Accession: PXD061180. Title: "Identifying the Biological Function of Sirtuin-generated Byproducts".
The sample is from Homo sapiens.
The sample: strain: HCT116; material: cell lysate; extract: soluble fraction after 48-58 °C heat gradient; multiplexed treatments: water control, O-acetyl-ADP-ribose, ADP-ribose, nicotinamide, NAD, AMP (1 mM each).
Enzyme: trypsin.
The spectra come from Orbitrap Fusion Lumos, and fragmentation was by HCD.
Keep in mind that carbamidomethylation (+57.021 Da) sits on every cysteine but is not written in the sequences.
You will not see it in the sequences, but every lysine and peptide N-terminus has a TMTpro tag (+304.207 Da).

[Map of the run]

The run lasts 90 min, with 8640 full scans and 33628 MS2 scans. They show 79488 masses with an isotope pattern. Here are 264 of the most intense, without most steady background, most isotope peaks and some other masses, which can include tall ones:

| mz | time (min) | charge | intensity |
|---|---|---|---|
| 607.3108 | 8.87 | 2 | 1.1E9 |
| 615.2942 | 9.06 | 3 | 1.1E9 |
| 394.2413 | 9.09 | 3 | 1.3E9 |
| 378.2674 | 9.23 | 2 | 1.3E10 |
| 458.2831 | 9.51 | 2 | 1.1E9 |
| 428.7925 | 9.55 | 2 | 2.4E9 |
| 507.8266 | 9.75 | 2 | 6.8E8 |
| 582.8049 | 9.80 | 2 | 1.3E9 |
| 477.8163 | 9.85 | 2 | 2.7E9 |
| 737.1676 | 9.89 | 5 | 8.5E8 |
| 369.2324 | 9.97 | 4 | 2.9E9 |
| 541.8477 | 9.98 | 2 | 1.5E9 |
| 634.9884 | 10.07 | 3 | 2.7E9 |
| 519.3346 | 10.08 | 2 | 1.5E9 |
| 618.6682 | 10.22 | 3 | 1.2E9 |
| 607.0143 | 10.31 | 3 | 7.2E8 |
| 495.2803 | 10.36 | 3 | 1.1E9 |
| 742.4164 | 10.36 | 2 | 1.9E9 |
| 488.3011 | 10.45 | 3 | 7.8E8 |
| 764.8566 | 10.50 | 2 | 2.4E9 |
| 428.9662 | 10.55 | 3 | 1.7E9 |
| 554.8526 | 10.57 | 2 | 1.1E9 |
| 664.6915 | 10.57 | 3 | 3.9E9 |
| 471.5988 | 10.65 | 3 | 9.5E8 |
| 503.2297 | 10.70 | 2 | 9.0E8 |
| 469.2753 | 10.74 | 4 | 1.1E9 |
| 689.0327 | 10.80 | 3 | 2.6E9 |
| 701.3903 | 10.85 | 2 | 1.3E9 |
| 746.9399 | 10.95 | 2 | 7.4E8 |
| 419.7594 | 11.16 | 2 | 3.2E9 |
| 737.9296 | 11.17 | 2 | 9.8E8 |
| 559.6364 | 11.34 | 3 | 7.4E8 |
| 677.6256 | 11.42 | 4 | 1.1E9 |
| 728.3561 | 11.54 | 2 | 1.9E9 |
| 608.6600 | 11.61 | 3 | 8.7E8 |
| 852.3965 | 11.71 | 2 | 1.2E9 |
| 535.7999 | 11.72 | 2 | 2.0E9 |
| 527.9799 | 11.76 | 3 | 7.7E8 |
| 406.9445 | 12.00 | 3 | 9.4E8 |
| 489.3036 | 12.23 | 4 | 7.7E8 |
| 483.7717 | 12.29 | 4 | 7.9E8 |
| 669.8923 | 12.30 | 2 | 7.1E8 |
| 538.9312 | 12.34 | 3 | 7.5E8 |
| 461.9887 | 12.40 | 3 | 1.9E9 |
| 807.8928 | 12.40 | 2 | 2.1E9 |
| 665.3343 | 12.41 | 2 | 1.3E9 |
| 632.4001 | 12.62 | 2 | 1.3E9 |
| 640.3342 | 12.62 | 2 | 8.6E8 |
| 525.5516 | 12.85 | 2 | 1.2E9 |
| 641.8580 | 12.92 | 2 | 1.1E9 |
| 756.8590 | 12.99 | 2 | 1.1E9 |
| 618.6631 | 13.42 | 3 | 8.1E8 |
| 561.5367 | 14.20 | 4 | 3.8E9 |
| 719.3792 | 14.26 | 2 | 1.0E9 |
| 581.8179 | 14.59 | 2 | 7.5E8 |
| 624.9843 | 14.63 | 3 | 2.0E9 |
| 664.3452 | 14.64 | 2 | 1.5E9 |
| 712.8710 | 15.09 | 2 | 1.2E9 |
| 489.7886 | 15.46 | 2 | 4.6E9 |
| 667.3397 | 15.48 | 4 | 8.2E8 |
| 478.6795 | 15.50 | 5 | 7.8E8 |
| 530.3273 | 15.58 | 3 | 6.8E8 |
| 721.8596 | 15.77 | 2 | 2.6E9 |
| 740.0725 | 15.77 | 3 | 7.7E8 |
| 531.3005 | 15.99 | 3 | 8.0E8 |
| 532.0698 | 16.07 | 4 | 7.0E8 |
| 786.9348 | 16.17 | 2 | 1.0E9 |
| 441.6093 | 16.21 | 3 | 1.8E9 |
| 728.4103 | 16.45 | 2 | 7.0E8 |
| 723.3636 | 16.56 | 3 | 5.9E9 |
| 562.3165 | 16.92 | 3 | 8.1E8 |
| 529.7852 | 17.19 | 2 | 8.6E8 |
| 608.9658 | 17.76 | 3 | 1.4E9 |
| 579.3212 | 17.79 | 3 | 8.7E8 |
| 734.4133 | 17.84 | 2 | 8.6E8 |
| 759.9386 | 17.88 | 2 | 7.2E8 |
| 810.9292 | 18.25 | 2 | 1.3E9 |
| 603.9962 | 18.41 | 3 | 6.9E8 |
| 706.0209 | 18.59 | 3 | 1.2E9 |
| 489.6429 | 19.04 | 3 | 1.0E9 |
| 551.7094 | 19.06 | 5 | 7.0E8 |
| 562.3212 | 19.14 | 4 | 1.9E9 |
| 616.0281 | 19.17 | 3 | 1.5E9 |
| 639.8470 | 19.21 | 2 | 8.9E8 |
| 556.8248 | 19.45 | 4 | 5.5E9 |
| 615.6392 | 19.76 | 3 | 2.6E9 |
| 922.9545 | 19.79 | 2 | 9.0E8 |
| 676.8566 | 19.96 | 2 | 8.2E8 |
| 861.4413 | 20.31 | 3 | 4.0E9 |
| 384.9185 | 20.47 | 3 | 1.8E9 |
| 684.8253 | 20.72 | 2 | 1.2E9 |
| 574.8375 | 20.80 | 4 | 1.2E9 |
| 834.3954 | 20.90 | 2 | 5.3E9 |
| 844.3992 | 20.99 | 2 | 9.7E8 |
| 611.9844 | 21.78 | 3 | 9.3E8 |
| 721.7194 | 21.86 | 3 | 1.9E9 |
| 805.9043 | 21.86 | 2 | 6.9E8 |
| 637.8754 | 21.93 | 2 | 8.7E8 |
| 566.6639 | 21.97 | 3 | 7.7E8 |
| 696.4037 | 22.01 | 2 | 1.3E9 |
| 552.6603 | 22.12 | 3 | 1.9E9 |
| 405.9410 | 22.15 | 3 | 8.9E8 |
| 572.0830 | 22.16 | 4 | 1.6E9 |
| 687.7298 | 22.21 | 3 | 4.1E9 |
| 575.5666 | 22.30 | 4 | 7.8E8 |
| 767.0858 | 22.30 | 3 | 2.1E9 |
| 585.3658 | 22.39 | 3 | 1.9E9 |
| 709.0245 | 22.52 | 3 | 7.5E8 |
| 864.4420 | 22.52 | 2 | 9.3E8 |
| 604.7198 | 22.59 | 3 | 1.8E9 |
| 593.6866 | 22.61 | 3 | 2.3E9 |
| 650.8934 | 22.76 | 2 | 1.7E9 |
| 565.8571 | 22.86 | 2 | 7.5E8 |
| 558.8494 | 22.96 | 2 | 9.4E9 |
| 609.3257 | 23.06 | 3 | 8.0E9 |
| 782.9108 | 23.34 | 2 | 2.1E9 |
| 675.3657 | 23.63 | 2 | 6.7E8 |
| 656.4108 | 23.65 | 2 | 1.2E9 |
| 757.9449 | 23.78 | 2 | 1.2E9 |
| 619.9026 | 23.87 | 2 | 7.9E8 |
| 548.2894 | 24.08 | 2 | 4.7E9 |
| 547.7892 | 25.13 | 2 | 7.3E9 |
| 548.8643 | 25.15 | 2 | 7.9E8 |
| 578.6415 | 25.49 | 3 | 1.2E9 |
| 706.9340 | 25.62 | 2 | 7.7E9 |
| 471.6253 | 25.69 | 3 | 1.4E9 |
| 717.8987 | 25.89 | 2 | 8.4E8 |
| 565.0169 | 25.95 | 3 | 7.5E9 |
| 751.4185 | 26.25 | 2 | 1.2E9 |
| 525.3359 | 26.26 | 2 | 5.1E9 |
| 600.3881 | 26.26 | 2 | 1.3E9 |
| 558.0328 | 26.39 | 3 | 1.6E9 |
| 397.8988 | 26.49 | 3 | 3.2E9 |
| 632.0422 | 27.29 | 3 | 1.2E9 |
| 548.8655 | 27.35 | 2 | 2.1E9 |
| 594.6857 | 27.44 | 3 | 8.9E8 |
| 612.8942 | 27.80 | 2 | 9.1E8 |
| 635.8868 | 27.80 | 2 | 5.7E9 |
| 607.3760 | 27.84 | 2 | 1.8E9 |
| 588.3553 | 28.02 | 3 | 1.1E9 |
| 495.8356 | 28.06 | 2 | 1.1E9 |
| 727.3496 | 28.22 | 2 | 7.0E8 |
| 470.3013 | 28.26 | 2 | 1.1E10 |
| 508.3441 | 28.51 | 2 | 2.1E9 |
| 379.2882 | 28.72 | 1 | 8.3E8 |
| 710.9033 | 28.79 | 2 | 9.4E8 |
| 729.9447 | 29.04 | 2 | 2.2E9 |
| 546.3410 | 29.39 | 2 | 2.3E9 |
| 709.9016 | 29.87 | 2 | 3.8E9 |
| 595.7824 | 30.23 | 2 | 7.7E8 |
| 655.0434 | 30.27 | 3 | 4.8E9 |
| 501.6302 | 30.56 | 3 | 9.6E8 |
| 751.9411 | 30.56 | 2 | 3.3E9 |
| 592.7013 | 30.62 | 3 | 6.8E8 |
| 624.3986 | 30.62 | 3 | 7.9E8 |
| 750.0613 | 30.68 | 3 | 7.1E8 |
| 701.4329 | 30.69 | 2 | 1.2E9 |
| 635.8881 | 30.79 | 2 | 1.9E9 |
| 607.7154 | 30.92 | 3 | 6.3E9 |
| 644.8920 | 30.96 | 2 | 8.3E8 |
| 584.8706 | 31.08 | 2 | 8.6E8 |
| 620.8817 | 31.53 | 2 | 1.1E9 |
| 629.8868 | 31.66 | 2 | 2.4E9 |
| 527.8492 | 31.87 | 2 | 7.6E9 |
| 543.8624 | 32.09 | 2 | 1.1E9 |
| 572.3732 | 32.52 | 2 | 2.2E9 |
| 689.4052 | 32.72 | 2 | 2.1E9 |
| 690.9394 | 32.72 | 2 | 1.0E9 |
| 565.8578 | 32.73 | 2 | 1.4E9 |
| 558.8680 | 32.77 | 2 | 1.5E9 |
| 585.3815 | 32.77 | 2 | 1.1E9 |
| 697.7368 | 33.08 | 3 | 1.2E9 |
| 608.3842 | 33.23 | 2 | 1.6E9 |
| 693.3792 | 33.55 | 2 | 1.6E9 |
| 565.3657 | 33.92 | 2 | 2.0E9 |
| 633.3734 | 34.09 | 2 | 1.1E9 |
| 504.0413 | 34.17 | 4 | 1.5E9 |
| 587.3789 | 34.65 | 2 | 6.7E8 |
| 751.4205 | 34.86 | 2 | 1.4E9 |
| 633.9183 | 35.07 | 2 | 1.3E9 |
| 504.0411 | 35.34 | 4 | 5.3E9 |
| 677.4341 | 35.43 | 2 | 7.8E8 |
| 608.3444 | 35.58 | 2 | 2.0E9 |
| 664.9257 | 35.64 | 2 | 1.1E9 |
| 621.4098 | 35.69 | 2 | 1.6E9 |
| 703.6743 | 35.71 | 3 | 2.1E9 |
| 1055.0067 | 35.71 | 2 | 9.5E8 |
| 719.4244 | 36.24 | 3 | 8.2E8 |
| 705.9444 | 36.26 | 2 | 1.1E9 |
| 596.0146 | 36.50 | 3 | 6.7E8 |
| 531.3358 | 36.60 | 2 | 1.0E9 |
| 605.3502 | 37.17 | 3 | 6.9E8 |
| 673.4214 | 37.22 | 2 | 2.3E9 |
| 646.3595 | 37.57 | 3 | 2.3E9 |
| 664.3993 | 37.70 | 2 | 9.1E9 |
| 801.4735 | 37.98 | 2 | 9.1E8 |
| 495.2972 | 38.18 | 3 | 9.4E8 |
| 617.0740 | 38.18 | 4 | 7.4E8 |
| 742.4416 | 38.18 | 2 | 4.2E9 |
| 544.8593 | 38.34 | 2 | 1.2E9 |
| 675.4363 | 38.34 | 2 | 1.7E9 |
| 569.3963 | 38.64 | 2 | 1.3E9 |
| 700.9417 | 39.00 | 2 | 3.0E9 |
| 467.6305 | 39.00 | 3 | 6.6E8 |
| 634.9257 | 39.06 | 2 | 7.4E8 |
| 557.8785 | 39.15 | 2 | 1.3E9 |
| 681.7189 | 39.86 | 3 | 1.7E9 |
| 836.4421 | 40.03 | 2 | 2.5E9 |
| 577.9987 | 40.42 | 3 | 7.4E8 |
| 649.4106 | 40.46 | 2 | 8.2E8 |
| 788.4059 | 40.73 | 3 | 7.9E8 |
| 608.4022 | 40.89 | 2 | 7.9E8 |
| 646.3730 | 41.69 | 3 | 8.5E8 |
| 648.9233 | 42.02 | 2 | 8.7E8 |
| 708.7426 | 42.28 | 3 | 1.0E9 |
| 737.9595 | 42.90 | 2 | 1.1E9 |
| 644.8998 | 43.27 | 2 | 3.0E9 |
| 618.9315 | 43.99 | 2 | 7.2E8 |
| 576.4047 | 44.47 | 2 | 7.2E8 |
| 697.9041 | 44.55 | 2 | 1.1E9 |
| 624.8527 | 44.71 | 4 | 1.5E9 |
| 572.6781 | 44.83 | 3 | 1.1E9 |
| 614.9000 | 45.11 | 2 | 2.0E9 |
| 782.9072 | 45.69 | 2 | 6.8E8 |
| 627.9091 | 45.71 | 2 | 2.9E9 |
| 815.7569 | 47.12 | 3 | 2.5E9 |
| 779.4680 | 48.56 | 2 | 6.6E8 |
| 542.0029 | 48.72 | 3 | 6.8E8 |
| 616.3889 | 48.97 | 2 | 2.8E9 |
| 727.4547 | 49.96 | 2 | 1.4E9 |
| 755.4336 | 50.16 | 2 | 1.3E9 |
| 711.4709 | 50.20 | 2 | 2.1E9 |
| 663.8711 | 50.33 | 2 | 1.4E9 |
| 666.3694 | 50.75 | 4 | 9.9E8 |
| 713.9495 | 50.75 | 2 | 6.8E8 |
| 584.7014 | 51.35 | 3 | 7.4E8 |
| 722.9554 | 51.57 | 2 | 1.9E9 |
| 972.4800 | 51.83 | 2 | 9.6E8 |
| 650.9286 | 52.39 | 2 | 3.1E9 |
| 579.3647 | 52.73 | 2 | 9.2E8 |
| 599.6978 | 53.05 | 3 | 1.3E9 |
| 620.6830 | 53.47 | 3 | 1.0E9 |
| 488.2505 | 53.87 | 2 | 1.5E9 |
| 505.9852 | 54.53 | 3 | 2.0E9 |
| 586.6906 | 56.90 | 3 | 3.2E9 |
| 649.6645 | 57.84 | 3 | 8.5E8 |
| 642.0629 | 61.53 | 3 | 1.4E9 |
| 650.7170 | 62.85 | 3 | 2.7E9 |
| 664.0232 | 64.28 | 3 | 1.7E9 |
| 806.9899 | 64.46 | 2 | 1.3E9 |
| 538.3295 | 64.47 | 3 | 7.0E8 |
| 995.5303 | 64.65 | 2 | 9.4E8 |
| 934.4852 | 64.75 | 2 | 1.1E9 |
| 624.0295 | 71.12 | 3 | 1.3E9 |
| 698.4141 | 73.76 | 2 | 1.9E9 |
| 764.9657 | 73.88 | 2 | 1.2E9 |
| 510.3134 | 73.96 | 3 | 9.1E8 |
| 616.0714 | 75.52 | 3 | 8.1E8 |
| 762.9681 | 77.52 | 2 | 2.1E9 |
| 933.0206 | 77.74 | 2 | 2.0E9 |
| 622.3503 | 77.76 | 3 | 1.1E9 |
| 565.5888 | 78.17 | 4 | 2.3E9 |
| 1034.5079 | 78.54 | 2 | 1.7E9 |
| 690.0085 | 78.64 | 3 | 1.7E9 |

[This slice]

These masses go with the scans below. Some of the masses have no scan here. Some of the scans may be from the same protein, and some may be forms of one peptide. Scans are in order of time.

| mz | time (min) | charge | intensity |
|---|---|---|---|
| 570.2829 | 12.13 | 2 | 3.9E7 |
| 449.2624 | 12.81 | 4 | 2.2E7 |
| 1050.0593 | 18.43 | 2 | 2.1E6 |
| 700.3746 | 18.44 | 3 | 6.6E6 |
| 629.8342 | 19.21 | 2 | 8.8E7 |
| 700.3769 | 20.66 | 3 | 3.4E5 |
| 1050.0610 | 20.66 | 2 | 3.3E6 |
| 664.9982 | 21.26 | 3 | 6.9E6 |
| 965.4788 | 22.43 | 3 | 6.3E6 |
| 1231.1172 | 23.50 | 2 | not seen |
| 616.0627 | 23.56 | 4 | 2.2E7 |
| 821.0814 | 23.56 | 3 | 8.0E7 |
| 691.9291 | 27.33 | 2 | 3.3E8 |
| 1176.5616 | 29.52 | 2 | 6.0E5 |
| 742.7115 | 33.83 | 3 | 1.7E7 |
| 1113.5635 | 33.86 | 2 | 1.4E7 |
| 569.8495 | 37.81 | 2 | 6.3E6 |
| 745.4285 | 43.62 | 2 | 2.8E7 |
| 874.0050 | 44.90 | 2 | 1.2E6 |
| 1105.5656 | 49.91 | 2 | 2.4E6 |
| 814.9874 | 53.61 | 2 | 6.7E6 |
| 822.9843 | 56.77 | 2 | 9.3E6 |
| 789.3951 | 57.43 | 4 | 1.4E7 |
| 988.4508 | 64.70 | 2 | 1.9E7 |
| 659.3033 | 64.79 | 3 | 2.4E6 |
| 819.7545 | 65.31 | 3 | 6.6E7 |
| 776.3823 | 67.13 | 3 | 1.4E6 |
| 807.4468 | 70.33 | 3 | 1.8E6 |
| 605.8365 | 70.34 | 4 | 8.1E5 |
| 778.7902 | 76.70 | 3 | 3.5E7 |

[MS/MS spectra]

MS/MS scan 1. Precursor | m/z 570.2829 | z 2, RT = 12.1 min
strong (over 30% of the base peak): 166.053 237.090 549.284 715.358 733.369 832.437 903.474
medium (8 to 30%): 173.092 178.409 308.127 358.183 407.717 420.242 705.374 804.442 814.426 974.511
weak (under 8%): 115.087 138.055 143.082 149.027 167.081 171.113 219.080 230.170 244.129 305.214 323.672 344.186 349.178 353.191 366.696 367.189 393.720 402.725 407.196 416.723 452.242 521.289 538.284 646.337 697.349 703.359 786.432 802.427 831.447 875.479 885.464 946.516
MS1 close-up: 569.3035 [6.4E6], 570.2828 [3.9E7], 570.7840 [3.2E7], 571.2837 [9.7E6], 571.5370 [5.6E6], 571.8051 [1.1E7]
What each peak is:
ion	m/z
y1	166.053
y2	237.090
y3	308.127
y4	407.196
b1	420.242
b2	549.284
b3	646.337
b4	733.369
b5	832.437
b6	903.474
b7	974.511
y2-CH4SO	173.092
y2-H2O	219.080
y3-CH4SO	244.129
b4-H2O	715.358
b5-H2O	814.426
b6-H2O	885.464
a2	521.289
a4	705.374
a5	804.442
a6	875.479
a7	946.516
precursor-CH4SO++	538.284
int. AA-CO	115.087
int. AA	143.082
int. VA	171.113
intact tag	305.214
Possible peptides:
1. DEPSVAAM[+15.9949], 99%

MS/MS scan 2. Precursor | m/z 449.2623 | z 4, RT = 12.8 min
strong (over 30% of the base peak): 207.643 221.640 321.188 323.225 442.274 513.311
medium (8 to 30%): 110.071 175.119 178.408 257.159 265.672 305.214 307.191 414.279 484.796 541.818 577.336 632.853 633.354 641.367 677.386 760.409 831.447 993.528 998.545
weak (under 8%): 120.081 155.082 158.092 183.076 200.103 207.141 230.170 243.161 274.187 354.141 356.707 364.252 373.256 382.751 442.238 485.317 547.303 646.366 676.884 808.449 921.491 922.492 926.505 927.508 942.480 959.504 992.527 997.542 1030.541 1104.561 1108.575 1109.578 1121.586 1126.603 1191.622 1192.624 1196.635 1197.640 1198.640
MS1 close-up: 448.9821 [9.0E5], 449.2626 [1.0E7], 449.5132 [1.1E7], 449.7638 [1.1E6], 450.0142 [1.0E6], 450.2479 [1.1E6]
What each peak is:
ion	m/z
y6++	541.818
y7++	577.336
y9++	676.884
b1	442.274
b1++	221.640
b2	513.311
b2++	257.159
b3	641.367
b3++	321.188
b4++	356.707
y8-NH3++	632.853
a1	414.279
a2	485.317
int. AQ	200.103
immonium H	110.071
intact tag	305.214
y8-NH3++ iso1	633.354
y9++ iso1	677.386
Possible peptides:
1. HAQAAYRQP[+15.9949]K, 30%

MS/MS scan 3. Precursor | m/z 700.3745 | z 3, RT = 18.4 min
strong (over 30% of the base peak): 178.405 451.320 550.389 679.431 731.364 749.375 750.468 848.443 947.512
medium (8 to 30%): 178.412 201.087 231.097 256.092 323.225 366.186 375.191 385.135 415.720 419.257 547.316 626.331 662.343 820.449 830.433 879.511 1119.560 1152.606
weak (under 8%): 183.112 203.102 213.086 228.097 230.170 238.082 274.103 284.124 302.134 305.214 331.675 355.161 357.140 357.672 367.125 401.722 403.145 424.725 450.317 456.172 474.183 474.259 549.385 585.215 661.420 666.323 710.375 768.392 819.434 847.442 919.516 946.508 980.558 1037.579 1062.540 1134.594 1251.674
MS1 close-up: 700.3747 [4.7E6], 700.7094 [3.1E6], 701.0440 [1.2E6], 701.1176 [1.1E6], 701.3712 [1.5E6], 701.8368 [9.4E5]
What each peak is:
ion	m/z
y1	451.320
y2	550.389
y3	679.431
y4	750.468
y5	879.511
y6	980.558
y7	1037.579
y8	1152.606
y9	1251.674
b1	419.257
b2	547.316
b3	662.343
b4	749.375
b5	848.443
b6	947.512
b7	1062.540
b8	1119.560
y3-H2O	661.420
y8-H2O	1134.594
y12-NH3++	768.392
b4-H2O	731.364
b5-H2O	830.433
a5	820.449
a6	919.516
int. EA	201.087
int. TE-CO	203.102
int. TE-H2O	213.086
int. TE	231.097
int. N[+0.9840]GT-H2O	256.092
int. N[+0.9840]GT	274.103
int. DSV-H2O	284.124
int. DSV	302.134
int. N[+0.9840]GTE	403.145
intact tag	305.214
Possible peptides:
1. NQDSVVN[+0.9840]GTEAEVK, 99%

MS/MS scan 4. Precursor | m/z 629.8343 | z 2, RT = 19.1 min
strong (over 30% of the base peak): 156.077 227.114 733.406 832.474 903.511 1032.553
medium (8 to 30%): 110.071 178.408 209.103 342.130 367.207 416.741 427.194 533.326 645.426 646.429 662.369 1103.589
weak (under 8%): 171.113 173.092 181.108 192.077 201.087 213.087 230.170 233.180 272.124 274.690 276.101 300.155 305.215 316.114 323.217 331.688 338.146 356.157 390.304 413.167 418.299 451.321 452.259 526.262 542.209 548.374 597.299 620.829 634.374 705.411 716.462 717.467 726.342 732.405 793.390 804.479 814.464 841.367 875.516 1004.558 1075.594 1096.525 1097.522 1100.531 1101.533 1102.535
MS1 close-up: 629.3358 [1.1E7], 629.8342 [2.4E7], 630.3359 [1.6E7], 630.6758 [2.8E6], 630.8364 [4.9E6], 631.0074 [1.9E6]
What each peak is:
ion	m/z
y1	156.077
y2	227.114
y3	356.157
y4	427.194
y5	526.262
y6	597.299
y7	726.342
y8	841.367
b1	418.299
b2	533.326
b3	662.369
b4	733.406
b5	832.474
b6	903.511
b7	1032.553
b8	1103.589
y2-H2O	209.103
y3-H2O	338.146
b5-H2O	814.464
a1	390.304
a3	634.374
a4	705.411
a5	804.479
a6	875.516
a7	1004.558
a8	1075.594
precursor-H2O++	620.829
int. AV	171.113
int. EA-CO	173.092
int. EA	201.087
int. AEA	272.124
int. EAV	300.155
int. DEA	316.114
immonium H	110.071
intact tag	305.215
Possible peptides:
1. LDEAVAEAH, 99%

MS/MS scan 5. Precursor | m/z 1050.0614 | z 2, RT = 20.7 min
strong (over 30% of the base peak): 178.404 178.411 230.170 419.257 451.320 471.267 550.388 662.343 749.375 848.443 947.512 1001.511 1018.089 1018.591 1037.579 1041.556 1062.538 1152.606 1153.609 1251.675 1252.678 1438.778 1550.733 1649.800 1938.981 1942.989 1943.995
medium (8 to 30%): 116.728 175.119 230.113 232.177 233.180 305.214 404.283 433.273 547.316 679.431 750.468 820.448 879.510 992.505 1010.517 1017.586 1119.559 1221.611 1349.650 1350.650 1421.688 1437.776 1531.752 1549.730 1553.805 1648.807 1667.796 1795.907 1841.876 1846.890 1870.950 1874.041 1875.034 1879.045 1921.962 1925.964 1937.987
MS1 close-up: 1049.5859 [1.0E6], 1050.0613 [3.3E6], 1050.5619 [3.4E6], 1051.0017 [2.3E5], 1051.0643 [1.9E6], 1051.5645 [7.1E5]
The same neutral mass as scan 3, at another charge, but 2 min later. Shared peaks include scan 3's y1, y2, y3, y4, y5, y7, y8 and y9.
What each peak is:
ion	m/z
y1	451.320
y2	550.388
y3	679.431
y4	750.468
y5	879.510
y7	1037.579
y8	1152.606
y9	1251.675
y11	1437.776
b1	419.257
b2	547.316
b3	662.343
b4	749.375
b5	848.443
b6	947.512
b7	1062.538
b8	1119.559
b10	1349.650
b12	1549.730
b13	1648.807
a5	820.448
precursor-NH3++	1041.556
intact tag	305.214
y8 iso1	1153.609
y9 iso1	1252.678
b10 iso1	1350.650
Possible peptides:
1. NQDSVVN[+0.9840]GTEAEVK, 99%

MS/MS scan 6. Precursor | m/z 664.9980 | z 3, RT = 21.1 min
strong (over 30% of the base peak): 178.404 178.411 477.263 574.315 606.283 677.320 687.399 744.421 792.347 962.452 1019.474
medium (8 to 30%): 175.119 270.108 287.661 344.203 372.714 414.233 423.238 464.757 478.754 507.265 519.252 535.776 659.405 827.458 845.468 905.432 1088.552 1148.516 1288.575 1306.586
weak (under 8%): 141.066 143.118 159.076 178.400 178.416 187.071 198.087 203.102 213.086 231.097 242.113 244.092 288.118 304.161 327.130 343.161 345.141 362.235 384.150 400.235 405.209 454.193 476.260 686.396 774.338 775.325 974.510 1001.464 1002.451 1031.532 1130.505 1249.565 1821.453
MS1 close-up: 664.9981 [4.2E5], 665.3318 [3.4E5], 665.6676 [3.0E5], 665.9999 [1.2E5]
What each peak is:
ion	m/z
y1	175.119
y2	304.161
y3	405.209
y4	519.252
y5	606.283
y6	677.320
y7	792.347
y8	905.432
y9	962.452
y10	1019.474
y11	1148.516
y12	1249.565
y13	1306.586
b1	362.235
b2	477.263
b3	574.315
b4	687.399
b5	744.421
b6	845.468
b7	974.510
b8	1031.532
b9	1088.552
y7-H2O	774.338
y7-NH3	775.325
y10-H2O	1001.464
y10-NH3	1002.451
y11-H2O	1130.505
y13-H2O	1288.575
b6-H2O	827.458
a4	659.405
int. GT-H2O	141.066
int. GT	159.076
int. EG	187.071
int. TE-CO	203.102
int. DP	213.086
int. TE	231.097
int. EGG	244.092
int. GTE-H2O	270.108
int. GTE	288.118
int. NTE-H2O	327.130
int. GGLD	343.161
int. NTE	345.141
Possible peptides:
1. GDPLGTEGGLDASNTER, 99%

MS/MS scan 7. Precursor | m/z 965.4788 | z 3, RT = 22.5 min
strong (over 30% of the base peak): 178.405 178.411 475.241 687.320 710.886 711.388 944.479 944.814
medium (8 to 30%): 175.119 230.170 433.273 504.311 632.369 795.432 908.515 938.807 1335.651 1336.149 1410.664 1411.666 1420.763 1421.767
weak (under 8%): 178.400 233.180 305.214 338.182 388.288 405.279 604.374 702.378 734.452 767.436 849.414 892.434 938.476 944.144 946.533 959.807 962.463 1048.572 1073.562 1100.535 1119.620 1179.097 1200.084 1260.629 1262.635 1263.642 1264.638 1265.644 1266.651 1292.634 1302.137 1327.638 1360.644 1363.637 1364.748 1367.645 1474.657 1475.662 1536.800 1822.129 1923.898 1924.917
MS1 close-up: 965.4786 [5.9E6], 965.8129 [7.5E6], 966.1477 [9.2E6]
What each peak is:
ion	m/z
y1	175.119
y2	338.182
y3	475.241
y5	687.320
y6	1119.620
y9	1420.763
y9++	710.886
b1	433.273
b2	504.311
b3	632.369
b4	795.432
b5	908.515
b10	1474.657
y9-NH3++	702.378
b7-CH4SO	1048.572
b10-CH4SO	1410.664
a1	405.279
a3	604.374
a4	767.436
precursor-CH4SO+++	944.144
precursor-NH3+++	959.807
int. GPFK	734.452
intact tag	305.214
y9++ iso1	711.388
b10-CH4SO iso1	1411.666
y9 iso1	1421.767
Possible peptides:
1. QAQYLGM[+15.9949]SCDGPFKPDHYR, 99%

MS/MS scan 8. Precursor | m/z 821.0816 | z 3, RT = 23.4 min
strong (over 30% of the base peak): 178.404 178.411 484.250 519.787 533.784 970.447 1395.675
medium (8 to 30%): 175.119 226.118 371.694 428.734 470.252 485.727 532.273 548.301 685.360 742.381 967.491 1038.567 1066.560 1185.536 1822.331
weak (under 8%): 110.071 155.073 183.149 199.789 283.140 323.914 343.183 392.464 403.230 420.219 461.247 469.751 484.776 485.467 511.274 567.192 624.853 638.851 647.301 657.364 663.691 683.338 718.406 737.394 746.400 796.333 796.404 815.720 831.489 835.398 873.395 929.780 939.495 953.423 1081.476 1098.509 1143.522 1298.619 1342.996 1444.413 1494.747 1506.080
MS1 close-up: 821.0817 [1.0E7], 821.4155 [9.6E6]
What each peak is:
ion	m/z
y1	175.119
y3	403.230
y4	532.273
y5	647.301
y7	873.395
y8	970.447
y8++	485.727
y9	1098.509
y10	1185.536
y11	1298.619
y12	1395.675
y13	1494.747
b3	548.301
b4	685.360
b4++	343.183
b5	742.381
b5++	371.694
b6++	420.219
b7	967.491
b7++	484.250
b8	1066.560
b8++	533.784
b10++	638.851
b12++	746.400
y8-NH3	953.423
y9-NH3	1081.476
b12-H2O++	737.394
a4	657.364
a7	939.495
a8	1038.567
int. PQ	226.118
int. GPQ	283.140
immonium H	110.071
Possible peptides:
1. GGEHGPQVPLSQPPEDELDR, 99%

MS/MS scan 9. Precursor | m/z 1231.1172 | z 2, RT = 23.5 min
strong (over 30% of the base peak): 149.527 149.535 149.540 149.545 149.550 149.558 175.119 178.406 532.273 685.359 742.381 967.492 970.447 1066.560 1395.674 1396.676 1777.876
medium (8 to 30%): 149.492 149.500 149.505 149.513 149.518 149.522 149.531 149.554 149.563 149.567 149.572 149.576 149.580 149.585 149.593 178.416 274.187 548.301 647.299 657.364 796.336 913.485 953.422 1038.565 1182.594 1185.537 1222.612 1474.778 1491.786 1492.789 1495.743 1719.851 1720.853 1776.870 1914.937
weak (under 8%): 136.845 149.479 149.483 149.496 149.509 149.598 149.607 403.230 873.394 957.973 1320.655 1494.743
Same neutral mass as scan 8, in a different charge state and at about the same time. Recurring here: that scan's y3, y4, y5, y7, y8, y10, y12 and y13.
What each peak is:
ion	m/z
y1	175.119
y3	403.230
y4	532.273
y5	647.299
y7	873.394
y8	970.447
y10	1185.537
y12	1395.674
y13	1494.743
y15	1719.851
y16	1776.870
b3	548.301
b4	685.359
b5	742.381
b7	967.492
b8	1066.560
b12	1491.786
y8-NH3	953.422
a4	657.364
a8	1038.565
precursor-NH3++	1222.612
y12 iso1	1396.676
b12 iso1	1492.789
y13 iso1	1495.743
y16 iso1	1777.876
Possible peptides:
1. GGEHGPQVPLSQPPEDELDR, 99%

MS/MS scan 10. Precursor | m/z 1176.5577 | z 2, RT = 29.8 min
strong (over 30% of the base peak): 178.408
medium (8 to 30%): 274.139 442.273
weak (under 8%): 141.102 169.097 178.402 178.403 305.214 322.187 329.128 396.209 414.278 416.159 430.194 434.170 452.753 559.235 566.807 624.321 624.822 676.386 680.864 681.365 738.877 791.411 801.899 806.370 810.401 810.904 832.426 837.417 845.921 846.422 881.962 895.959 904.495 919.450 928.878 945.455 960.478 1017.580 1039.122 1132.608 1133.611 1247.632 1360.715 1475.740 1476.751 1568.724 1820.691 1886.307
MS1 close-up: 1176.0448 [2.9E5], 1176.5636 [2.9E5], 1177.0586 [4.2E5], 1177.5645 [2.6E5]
What each peak is:
ion	m/z
y3	274.139
y4	434.170
b1	442.273
b3	676.386
b4	791.411
b5	904.495
b6	1017.580
b7	1132.608
b8	1247.632
b9	1360.715
b9++	680.864
b10	1475.740
b12++	810.401
b13++	845.921
y4-H2O	416.159
a1	414.278
int. CPA	329.128
intact tag	305.214
b9++ iso1	681.365
b13++ iso1	846.422
b7 iso1	1133.611
b10 iso1	1476.751
Possible peptides:
1. HPHDIIDDIN[+0.9840]SGAVECPAS, 98%

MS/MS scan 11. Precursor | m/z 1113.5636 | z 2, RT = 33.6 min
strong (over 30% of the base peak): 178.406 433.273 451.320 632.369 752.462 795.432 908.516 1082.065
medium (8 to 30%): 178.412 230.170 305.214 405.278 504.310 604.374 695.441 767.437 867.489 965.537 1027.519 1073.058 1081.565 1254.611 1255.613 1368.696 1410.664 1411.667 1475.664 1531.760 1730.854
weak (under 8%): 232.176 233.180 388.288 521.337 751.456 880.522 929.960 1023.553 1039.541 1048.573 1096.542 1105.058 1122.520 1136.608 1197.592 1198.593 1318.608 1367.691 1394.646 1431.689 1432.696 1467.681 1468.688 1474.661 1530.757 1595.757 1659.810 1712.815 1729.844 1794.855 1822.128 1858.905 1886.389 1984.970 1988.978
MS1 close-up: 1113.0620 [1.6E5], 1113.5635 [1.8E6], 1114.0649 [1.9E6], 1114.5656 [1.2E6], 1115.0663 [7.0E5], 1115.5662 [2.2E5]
Relative to scan 7, the neutral mass is about 668.30 Da lighter. The peaks in common include that scan's b1, b2, b3, b4, b5 and b10. Shifted by that mass: scan 7's y6 to 451.320 (y1 here), y9 to 752.462 (y4 here).
What each peak is:
ion	m/z
y1	451.320
y3	695.441
y4	752.462
y5	867.489
y6	1027.519
y9	1318.608
y10	1431.689
b1	433.273
b2	504.310
b3	632.369
b4	795.432
b5	908.516
b6	965.537
b10	1474.661
y7-H2O	1096.542
y8-CH4SO	1197.592
y9-CH4SO	1254.611
y10-CH4SO	1367.691
y11-CH4SO	1530.757
y13-CH4SO	1729.844
b7-CH4SO	1048.573
b10-CH4SO	1410.664
b11-CH4SO	1467.681
a1	405.278
a3	604.374
a4	767.437
a5	880.522
precursor-CH4SO++	1081.565
precursor-NH3++	1105.058
intact tag	305.214
y8-CH4SO iso1	1198.593
y9-CH4SO iso1	1255.613
y10-CH4SO iso1	1368.696
b10-CH4SO iso1	1411.667
y10 iso1	1432.696
b11-CH4SO iso1	1468.688
b10 iso1	1475.664
y11-CH4SO iso1	1531.760
Possible peptides:
1. QAQYLGM[+15.9949]SCDGPFK, 99%

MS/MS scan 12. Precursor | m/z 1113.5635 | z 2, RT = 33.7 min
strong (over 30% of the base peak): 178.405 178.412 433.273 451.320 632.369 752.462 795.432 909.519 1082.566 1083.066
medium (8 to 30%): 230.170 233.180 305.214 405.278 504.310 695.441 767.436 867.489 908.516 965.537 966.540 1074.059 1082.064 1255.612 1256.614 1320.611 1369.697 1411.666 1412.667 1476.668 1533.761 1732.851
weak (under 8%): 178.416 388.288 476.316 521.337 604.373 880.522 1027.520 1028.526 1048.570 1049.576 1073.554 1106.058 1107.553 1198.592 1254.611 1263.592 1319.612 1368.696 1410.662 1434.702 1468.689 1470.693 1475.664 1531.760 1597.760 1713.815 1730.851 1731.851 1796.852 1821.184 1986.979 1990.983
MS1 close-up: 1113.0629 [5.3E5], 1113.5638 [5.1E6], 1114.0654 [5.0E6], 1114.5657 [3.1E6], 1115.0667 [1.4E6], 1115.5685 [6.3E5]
Same precursor as scan 11 and at about the same time. The peaks in common include scan 11's b4, b5, b6, y1, y3, y4, y5 and y6.
What each peak is:
ion	m/z
y1	451.320
y3	695.441
y4	752.462
y5	867.489
y6	1027.520
b1	433.273
b2	504.310
b3	632.369
b4	795.432
b5	908.516
b6	965.537
y9-CH4SO	1254.611
b7-CH4SO	1048.570
b10-CH4SO	1410.662
a1	405.278
a2	476.316
a3	604.373
a4	767.436
a5	880.522
intact tag	305.214
b6 iso1	966.540
Possible peptides:
1. QAQYLGM[+15.9949]SCDGPFK, 99%

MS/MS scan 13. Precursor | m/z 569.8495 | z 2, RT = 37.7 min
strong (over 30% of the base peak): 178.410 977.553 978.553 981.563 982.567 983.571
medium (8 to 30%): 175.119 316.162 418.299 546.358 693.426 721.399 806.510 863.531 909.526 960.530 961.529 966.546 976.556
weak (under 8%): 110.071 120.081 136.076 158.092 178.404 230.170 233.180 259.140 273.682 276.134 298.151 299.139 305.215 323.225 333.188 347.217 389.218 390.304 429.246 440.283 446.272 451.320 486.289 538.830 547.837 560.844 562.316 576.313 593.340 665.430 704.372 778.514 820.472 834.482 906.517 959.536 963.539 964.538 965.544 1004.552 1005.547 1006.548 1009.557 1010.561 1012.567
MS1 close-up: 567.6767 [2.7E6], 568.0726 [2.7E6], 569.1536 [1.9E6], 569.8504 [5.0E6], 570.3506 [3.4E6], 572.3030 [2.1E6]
What each peak is:
ion	m/z
y1	175.119
y3	333.188
y4	446.272
y5	593.340
y6	721.399
b1	418.299
b2	546.358
b3	693.426
b4	806.510
b5	863.531
y1-NH3	158.092
y2-NH3	259.140
y3-NH3	316.162
y4-NH3	429.246
y5-NH3	576.313
y6-NH3	704.372
a1	390.304
a3	665.430
a4	778.514
precursor-H2O++	560.844
int. QFL	389.218
immonium F	120.081
intact tag	305.215
Possible peptides:
1. IQFLGTR, 50%
2. LQFLGTR, 50%
The sequence fits with Ile and with Leu.

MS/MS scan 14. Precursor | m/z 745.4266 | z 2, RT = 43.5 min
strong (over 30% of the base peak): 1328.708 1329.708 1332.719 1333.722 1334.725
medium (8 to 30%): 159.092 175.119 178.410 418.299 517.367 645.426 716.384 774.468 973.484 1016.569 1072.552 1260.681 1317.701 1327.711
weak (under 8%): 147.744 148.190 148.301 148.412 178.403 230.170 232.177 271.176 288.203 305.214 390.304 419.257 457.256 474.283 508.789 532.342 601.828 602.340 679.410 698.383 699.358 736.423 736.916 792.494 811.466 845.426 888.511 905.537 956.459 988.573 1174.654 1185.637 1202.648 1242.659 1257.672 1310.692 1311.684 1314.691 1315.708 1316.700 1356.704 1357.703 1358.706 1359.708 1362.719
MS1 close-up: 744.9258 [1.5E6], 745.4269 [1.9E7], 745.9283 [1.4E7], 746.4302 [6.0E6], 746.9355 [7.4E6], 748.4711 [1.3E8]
What each peak is:
ion	m/z
y1	175.119
y2	288.203
y3	474.283
y4	602.340
y5	716.384
y6	845.426
y7	973.484
y8	1072.552
b1	418.299
b2	517.367
b3	645.426
b4	774.468
b5	888.511
b6	1016.569
b7	1202.648
y2-NH3	271.176
y3-NH3	457.256
y5-NH3	699.358
y7-NH3	956.459
a1	390.304
a6	988.573
a7	1174.654
precursor-H2O++	736.423
precursor-NH3++	736.916
immonium W	159.092
intact tag	305.214
Possible peptides:
1. LVQENQWLR, 99%

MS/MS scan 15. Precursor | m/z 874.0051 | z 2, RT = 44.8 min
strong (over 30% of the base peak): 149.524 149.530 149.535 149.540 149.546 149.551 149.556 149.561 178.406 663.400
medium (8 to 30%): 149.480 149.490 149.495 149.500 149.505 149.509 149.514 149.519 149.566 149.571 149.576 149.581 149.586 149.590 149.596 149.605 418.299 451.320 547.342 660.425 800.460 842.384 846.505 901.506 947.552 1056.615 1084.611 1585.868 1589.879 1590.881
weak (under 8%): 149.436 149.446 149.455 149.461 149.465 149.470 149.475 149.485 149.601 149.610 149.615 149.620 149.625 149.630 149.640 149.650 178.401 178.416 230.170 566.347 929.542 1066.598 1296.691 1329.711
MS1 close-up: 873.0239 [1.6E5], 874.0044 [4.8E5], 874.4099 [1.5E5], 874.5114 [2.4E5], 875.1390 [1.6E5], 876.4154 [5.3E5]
What each peak is:
ion	m/z
y1	451.320
y2	566.347
y3	663.400
y4	800.460
y5	901.506
y8	1329.711
b1	418.299
b2	547.342
b3	660.425
b4	846.505
b5	947.552
b6	1084.611
b8	1296.691
b5-H2O	929.542
b6-H2O	1066.598
a6	1056.615
Possible peptides:
1. IELWTHPDK, 99%

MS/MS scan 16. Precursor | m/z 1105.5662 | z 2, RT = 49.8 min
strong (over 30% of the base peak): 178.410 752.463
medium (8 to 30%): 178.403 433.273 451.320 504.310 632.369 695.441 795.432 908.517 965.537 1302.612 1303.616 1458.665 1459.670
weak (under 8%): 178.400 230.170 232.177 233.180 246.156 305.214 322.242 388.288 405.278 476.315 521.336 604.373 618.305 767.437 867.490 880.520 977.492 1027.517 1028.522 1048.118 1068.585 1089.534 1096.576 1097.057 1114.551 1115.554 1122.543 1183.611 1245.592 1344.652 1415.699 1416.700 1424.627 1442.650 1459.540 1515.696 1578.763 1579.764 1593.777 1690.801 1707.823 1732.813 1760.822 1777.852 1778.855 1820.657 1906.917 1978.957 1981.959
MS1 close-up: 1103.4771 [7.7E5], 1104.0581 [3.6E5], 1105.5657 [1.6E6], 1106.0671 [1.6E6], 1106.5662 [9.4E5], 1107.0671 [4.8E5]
Relative to scan 12, this peptide measures about 15.99 Da lighter. Recurring here: scan 12's b4, b5, b6, y1, y3, y4, y5 and y6.
What each peak is:
ion	m/z
y1	451.320
y3	695.441
y4	752.463
y5	867.490
y6	1027.517
y7	1114.551
y8	1245.592
y9	1302.612
y10	1415.699
y11	1578.763
y13	1777.852
b1	433.273
b2	504.310
b3	632.369
b4	795.432
b5	908.517
b6	965.537
b7	1096.576
b8	1183.611
b10	1458.665
b11	1515.696
y13-NH3	1760.822
a1	405.278
a2	476.315
a3	604.373
a4	767.437
a5	880.520
a7	1068.585
precursor-NH3++	1097.057
intact tag	305.214
y6 iso1	1028.522
y7 iso1	1115.554
y9 iso1	1303.616
y10 iso1	1416.700
b10 iso1	1459.670
y11 iso1	1579.764
Possible peptides:
1. QAQYLGMSCDGPFK, 99%

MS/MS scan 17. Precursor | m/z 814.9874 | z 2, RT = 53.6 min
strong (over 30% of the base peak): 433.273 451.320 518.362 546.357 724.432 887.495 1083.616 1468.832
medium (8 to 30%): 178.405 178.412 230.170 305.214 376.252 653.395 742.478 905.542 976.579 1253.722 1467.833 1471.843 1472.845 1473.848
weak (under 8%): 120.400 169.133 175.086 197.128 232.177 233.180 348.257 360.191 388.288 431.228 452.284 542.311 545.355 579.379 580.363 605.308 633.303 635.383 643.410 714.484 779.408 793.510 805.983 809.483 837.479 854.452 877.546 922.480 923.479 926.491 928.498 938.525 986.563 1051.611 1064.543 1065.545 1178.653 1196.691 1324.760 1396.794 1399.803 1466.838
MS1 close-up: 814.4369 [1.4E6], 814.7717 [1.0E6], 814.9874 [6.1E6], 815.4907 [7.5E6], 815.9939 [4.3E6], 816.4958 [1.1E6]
What each peak is:
ion	m/z
y1	451.320
y2	653.395
y3	724.432
y4	887.495
y5	986.563
y6	1083.616
y6++	542.311
y7	1196.691
y8	1253.722
b1	376.252
b2	433.273
b3	546.357
b4	643.410
b5	742.478
b6	905.542
b7	976.579
b8	1178.653
y2-H2O	635.383
a1	348.257
a3	518.362
a5	714.484
a6	877.546
precursor-H2O++	805.983
int. PV-CO	169.133
int. PV	197.128
int. PVY	360.191
int. PVYA	431.228
int. PVYAW[+15.9949]	633.303
intact tag	305.214
Possible peptides:
1. AGIPVYAW[+15.9949]K, 90%

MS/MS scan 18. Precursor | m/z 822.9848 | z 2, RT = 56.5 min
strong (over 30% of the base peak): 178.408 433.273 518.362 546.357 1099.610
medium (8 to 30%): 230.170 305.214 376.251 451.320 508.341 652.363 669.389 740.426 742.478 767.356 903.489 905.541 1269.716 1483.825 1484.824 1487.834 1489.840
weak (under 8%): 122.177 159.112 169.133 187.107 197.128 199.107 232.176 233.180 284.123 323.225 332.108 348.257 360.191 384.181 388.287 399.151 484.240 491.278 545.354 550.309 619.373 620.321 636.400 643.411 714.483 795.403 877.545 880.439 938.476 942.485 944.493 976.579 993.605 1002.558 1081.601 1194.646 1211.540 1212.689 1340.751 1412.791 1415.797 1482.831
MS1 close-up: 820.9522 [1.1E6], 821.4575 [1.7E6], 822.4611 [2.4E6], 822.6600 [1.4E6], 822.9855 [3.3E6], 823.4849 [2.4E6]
Compared with scan 17, this peptide measures about 15.99 Da heavier. Shared peaks include scan 17's b1, b2, b3, b4, b5, b6, b7 and y1. Moved by the same mass: that scan's b8 to 1194.646, y2 to 669.389, y3 to 740.426, y4 to 903.489, y5 to 1002.558.
What each peak is:
ion	m/z
y1	451.320
y2	669.389
y3	740.426
y4	903.489
y5	1002.558
y6	1099.610
y6++	550.309
y7	1212.689
y8	1269.716
b1	376.251
b2	433.273
b3	546.357
b4	643.411
b5	742.478
b6	905.541
b7	976.579
b8	1194.646
y2-NH3	652.363
a1	348.257
a3	518.362
a5	714.483
a6	877.545
int. PV-CO	169.133
int. PV	197.128
int. PVY	360.191
intact tag	305.214
Possible peptides:
1. AGIPVYAW[+31.9898]K, 90%

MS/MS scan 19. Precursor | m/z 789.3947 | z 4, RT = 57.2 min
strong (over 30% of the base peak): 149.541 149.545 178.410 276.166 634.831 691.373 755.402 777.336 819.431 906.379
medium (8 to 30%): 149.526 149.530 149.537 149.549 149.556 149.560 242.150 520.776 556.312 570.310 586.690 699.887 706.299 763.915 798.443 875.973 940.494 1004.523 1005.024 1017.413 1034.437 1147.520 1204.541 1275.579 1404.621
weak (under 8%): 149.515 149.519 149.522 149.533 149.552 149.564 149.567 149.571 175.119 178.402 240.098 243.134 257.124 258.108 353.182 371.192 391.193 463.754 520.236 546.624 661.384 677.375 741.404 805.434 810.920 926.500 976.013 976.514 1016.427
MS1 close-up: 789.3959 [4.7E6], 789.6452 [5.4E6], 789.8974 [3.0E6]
What each peak is:
ion	m/z
y1	175.119
y2	276.166
y3	391.193
y4	520.236
y6	706.299
y7	777.336
y8	906.379
y9	1034.437
y10	1147.520
y11	1204.541
y12	1275.579
y13	1404.621
b3	661.384
b4	798.443
b5	926.500
b5++	463.754
b7++	520.776
b8++	570.310
b9++	634.831
b10++	691.373
b11++	755.402
b12++	819.431
b13++	875.973
b14++	940.494
b15++	976.013
b16++	1004.523
y9-H2O	1016.427
y9-NH3	1017.413
b12-NH3++	810.920
int. QE-H2O	240.098
int. LQ	242.150
int. EL	243.134
int. QQ	257.124
int. QE	258.108
int. ELQ-H2O	353.182
int. ELQ	371.192
b15++ iso1	976.514
b16++ iso1	1005.024
Possible peptides:
1. EQVHQGGVELQQLEAGLQEAGEEDTR, 99%

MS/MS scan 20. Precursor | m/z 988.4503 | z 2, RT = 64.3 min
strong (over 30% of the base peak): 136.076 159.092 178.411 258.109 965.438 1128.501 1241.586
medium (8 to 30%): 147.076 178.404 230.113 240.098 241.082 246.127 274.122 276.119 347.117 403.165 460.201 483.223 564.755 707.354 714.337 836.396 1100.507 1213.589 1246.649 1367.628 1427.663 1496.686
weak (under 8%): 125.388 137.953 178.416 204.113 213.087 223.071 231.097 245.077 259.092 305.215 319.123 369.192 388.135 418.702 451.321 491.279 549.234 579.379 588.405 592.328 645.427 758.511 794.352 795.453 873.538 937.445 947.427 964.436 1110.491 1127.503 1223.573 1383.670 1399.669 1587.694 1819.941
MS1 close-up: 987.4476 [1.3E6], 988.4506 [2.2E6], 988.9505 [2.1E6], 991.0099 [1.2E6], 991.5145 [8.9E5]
What each peak is:
ion	m/z
y1	147.076
y2	276.119
y4	549.234
b2	491.279
b3	592.328
b4	707.354
b5	836.396
b6	965.438
b7	1128.501
b8	1241.586
b9	1427.663
b10	1587.694
y2-H2O	258.109
y2-NH3	259.092
b6-H2O	947.427
b7-H2O	1110.491
b8-H2O	1223.573
a6	937.445
a7	1100.507
a8	1213.589
a9	1399.669
int. ET-H2O	213.087
int. ET	231.097
int. DE	245.077
int. CI-CO	246.127
int. CI	274.122
int. WC-CO	319.123
int. WC	347.117
int. CIE	403.165
int. LWC	460.201
immonium Y	136.076
immonium W	159.092
intact tag	305.215
Possible peptides:
1. GETDEEYLWCIEQ, 99%

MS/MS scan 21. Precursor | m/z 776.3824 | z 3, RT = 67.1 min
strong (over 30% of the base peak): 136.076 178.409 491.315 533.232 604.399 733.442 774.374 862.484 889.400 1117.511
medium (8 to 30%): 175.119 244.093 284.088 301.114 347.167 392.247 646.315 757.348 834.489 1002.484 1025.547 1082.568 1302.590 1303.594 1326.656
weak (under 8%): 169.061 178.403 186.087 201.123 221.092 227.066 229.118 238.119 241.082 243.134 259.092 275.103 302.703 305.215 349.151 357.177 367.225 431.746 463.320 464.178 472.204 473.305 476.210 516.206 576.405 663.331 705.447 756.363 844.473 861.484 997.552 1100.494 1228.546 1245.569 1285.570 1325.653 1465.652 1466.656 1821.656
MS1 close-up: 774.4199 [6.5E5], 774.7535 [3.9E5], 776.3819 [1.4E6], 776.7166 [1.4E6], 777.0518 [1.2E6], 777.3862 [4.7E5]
What each peak is:
ion	m/z
y1	175.119
y3	347.167
y4	476.210
y5	533.232
y6	646.315
y7	774.374
y8	889.400
y9	1002.484
y10	1117.511
y11	1245.569
y12	1302.590
y13	1465.652
b1	392.247
b2	491.315
b3	604.399
b4	733.442
b5	862.484
b6	1025.547
b7	1082.568
b9	1325.653
y5-NH3	516.206
y7-H2O	756.363
y7-NH3	757.348
y10-NH3	1100.494
y11-NH3	1228.546
y12-NH3	1285.570
b2-H2O	473.305
b5-H2O	844.473
a2	463.320
a3	576.405
a4	705.447
a5	834.489
a6	997.552
int. GQ	186.087
int. DL-CO	201.123
int. YG	221.092
int. DL	229.118
int. EE-H2O	241.082
int. LE	243.134
int. QD	244.093
int. EE	259.092
int. GQD	301.114
int. YGQ	349.151
int. QDL	357.177
int. YGQD	464.178
int. QDLD	472.204
immonium Y	136.076
intact tag	305.215
y12 iso1	1303.594
b9 iso1	1326.656
y13 iso1	1466.656
Possible peptides:
1. SVLEEYGQDLDQLGEGDR, 99%

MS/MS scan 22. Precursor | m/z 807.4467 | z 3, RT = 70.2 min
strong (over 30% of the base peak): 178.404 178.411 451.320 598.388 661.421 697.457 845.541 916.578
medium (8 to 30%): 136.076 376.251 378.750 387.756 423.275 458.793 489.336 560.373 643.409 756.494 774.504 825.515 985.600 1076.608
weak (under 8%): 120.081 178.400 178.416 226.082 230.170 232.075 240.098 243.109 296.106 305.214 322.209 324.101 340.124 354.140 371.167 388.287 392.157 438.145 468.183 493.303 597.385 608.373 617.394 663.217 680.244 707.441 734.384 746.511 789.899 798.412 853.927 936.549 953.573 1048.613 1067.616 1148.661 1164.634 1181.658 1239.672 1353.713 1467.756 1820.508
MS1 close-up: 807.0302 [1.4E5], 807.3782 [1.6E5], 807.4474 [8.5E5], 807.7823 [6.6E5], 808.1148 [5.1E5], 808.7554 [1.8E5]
What each peak is:
ion	m/z
y1	451.320
y2	598.388
y3	697.457
y4	825.515
y5	953.573
y6	1067.616
y7	1181.658
b1	376.251
b2	489.336
b3	560.373
b4	661.421
b5	774.504
b6	845.541
b7	916.578
b8	1076.608
b9	1239.672
b10	1353.713
b11	1467.756
y5-NH3	936.549
y7-NH3	1164.634
b4-H2O	643.409
b5-H2O	756.494
a5	746.511
a8	1048.613
int. AC	232.075
int. NQ	243.109
int. CY-CO	296.106
int. CY	324.101
int. NQQ	371.167
int. YNN	392.157
int. CYN	438.145
immonium F	120.081
immonium Y	136.076
intact tag	305.214
Possible peptides:
1. AIATLAACYNNQQVFK, 99%

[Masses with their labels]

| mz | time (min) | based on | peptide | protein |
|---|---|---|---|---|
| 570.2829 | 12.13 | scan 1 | DEPSVAAM[+15.9949] | ACLY |
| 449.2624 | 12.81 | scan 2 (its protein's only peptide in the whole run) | HAQAAYRQP[+15.9949]K (only a guess) | TTN, if the peptide is right (rests on one peptide) |
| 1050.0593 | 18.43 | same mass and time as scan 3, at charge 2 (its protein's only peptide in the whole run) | NQDSVVN[+0.9840]GTEAEVK | STRN (rests on one peptide) |
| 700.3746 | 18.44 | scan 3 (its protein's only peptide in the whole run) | NQDSVVN[+0.9840]GTEAEVK | STRN (rests on one peptide) |
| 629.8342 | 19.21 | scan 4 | LDEAVAEAH | AHCY |
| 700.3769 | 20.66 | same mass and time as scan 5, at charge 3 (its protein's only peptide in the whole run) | NQDSVVN[+0.9840]GTEAEVK | STRN (rests on one peptide) |
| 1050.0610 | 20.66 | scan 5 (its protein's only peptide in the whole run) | NQDSVVN[+0.9840]GTEAEVK | STRN (rests on one peptide) |
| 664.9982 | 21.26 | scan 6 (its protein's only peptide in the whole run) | GDPLGTEGGLDASNTER | PTPRJ (rests on one peptide) |
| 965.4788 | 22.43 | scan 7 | QAQYLGM[+15.9949]SCDGPFKPDHYR | AHCY |
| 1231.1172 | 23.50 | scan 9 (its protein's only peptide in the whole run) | GGEHGPQVPLSQPPEDELDR | TRIP6 (rests on one peptide) |
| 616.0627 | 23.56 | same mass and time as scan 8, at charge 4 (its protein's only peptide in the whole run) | GGEHGPQVPLSQPPEDELDR | TRIP6 (rests on one peptide) |
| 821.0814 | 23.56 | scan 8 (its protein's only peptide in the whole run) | GGEHGPQVPLSQPPEDELDR | TRIP6 (rests on one peptide) |
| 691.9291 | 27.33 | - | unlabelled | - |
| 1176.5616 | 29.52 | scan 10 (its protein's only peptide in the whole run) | HPHDIIDDIN[+0.9840]SGAVECPAS | RPL12 (rests on one peptide) |
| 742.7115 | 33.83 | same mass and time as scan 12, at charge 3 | QAQYLGM[+15.9949]SCDGPFK | AHCY |
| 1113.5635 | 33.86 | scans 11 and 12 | QAQYLGM[+15.9949]SCDGPFK | AHCY |
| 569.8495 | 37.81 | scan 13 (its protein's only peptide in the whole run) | IQFLGTR (I or L uncertain) | OSMR (or a close relative) (rests on one peptide) |
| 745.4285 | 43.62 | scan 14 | LVQENQWLR | KLC2 |
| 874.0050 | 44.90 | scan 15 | IELWTHPDK | AHCY |
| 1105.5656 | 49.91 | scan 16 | QAQYLGMSCDGPFK | AHCY |
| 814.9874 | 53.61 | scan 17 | AGIPVYAW[+15.9949]K | AHCY |
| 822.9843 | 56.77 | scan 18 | AGIPVYAW[+31.9898]K | AHCY |
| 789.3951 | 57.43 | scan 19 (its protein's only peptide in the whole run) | EQVHQGGVELQQLEAGLQEAGEEDTR | SPC24 (rests on one peptide) |
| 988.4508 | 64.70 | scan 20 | GETDEEYLWCIEQ | AHCY |
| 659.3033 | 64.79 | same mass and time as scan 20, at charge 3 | GETDEEYLWCIEQ | AHCY |
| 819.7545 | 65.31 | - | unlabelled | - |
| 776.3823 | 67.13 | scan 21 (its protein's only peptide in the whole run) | SVLEEYGQDLDQLGEGDR | NEURL4 (rests on one peptide) |
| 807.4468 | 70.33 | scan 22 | AIATLAACYNNQQVFK | FDFT1 |
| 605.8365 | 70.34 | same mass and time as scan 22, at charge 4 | AIATLAACYNNQQVFK | FDFT1 |
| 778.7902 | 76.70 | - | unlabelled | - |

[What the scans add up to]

- Scans 4, 7, 11, 12, 15, 16, 17, 18 and 20: 6 peptides of Adenosylhomocysteinase (AHCY, P23526). These scans cover residues 95-116, 370-378, 390-398 and 413-431 of its 432 residues.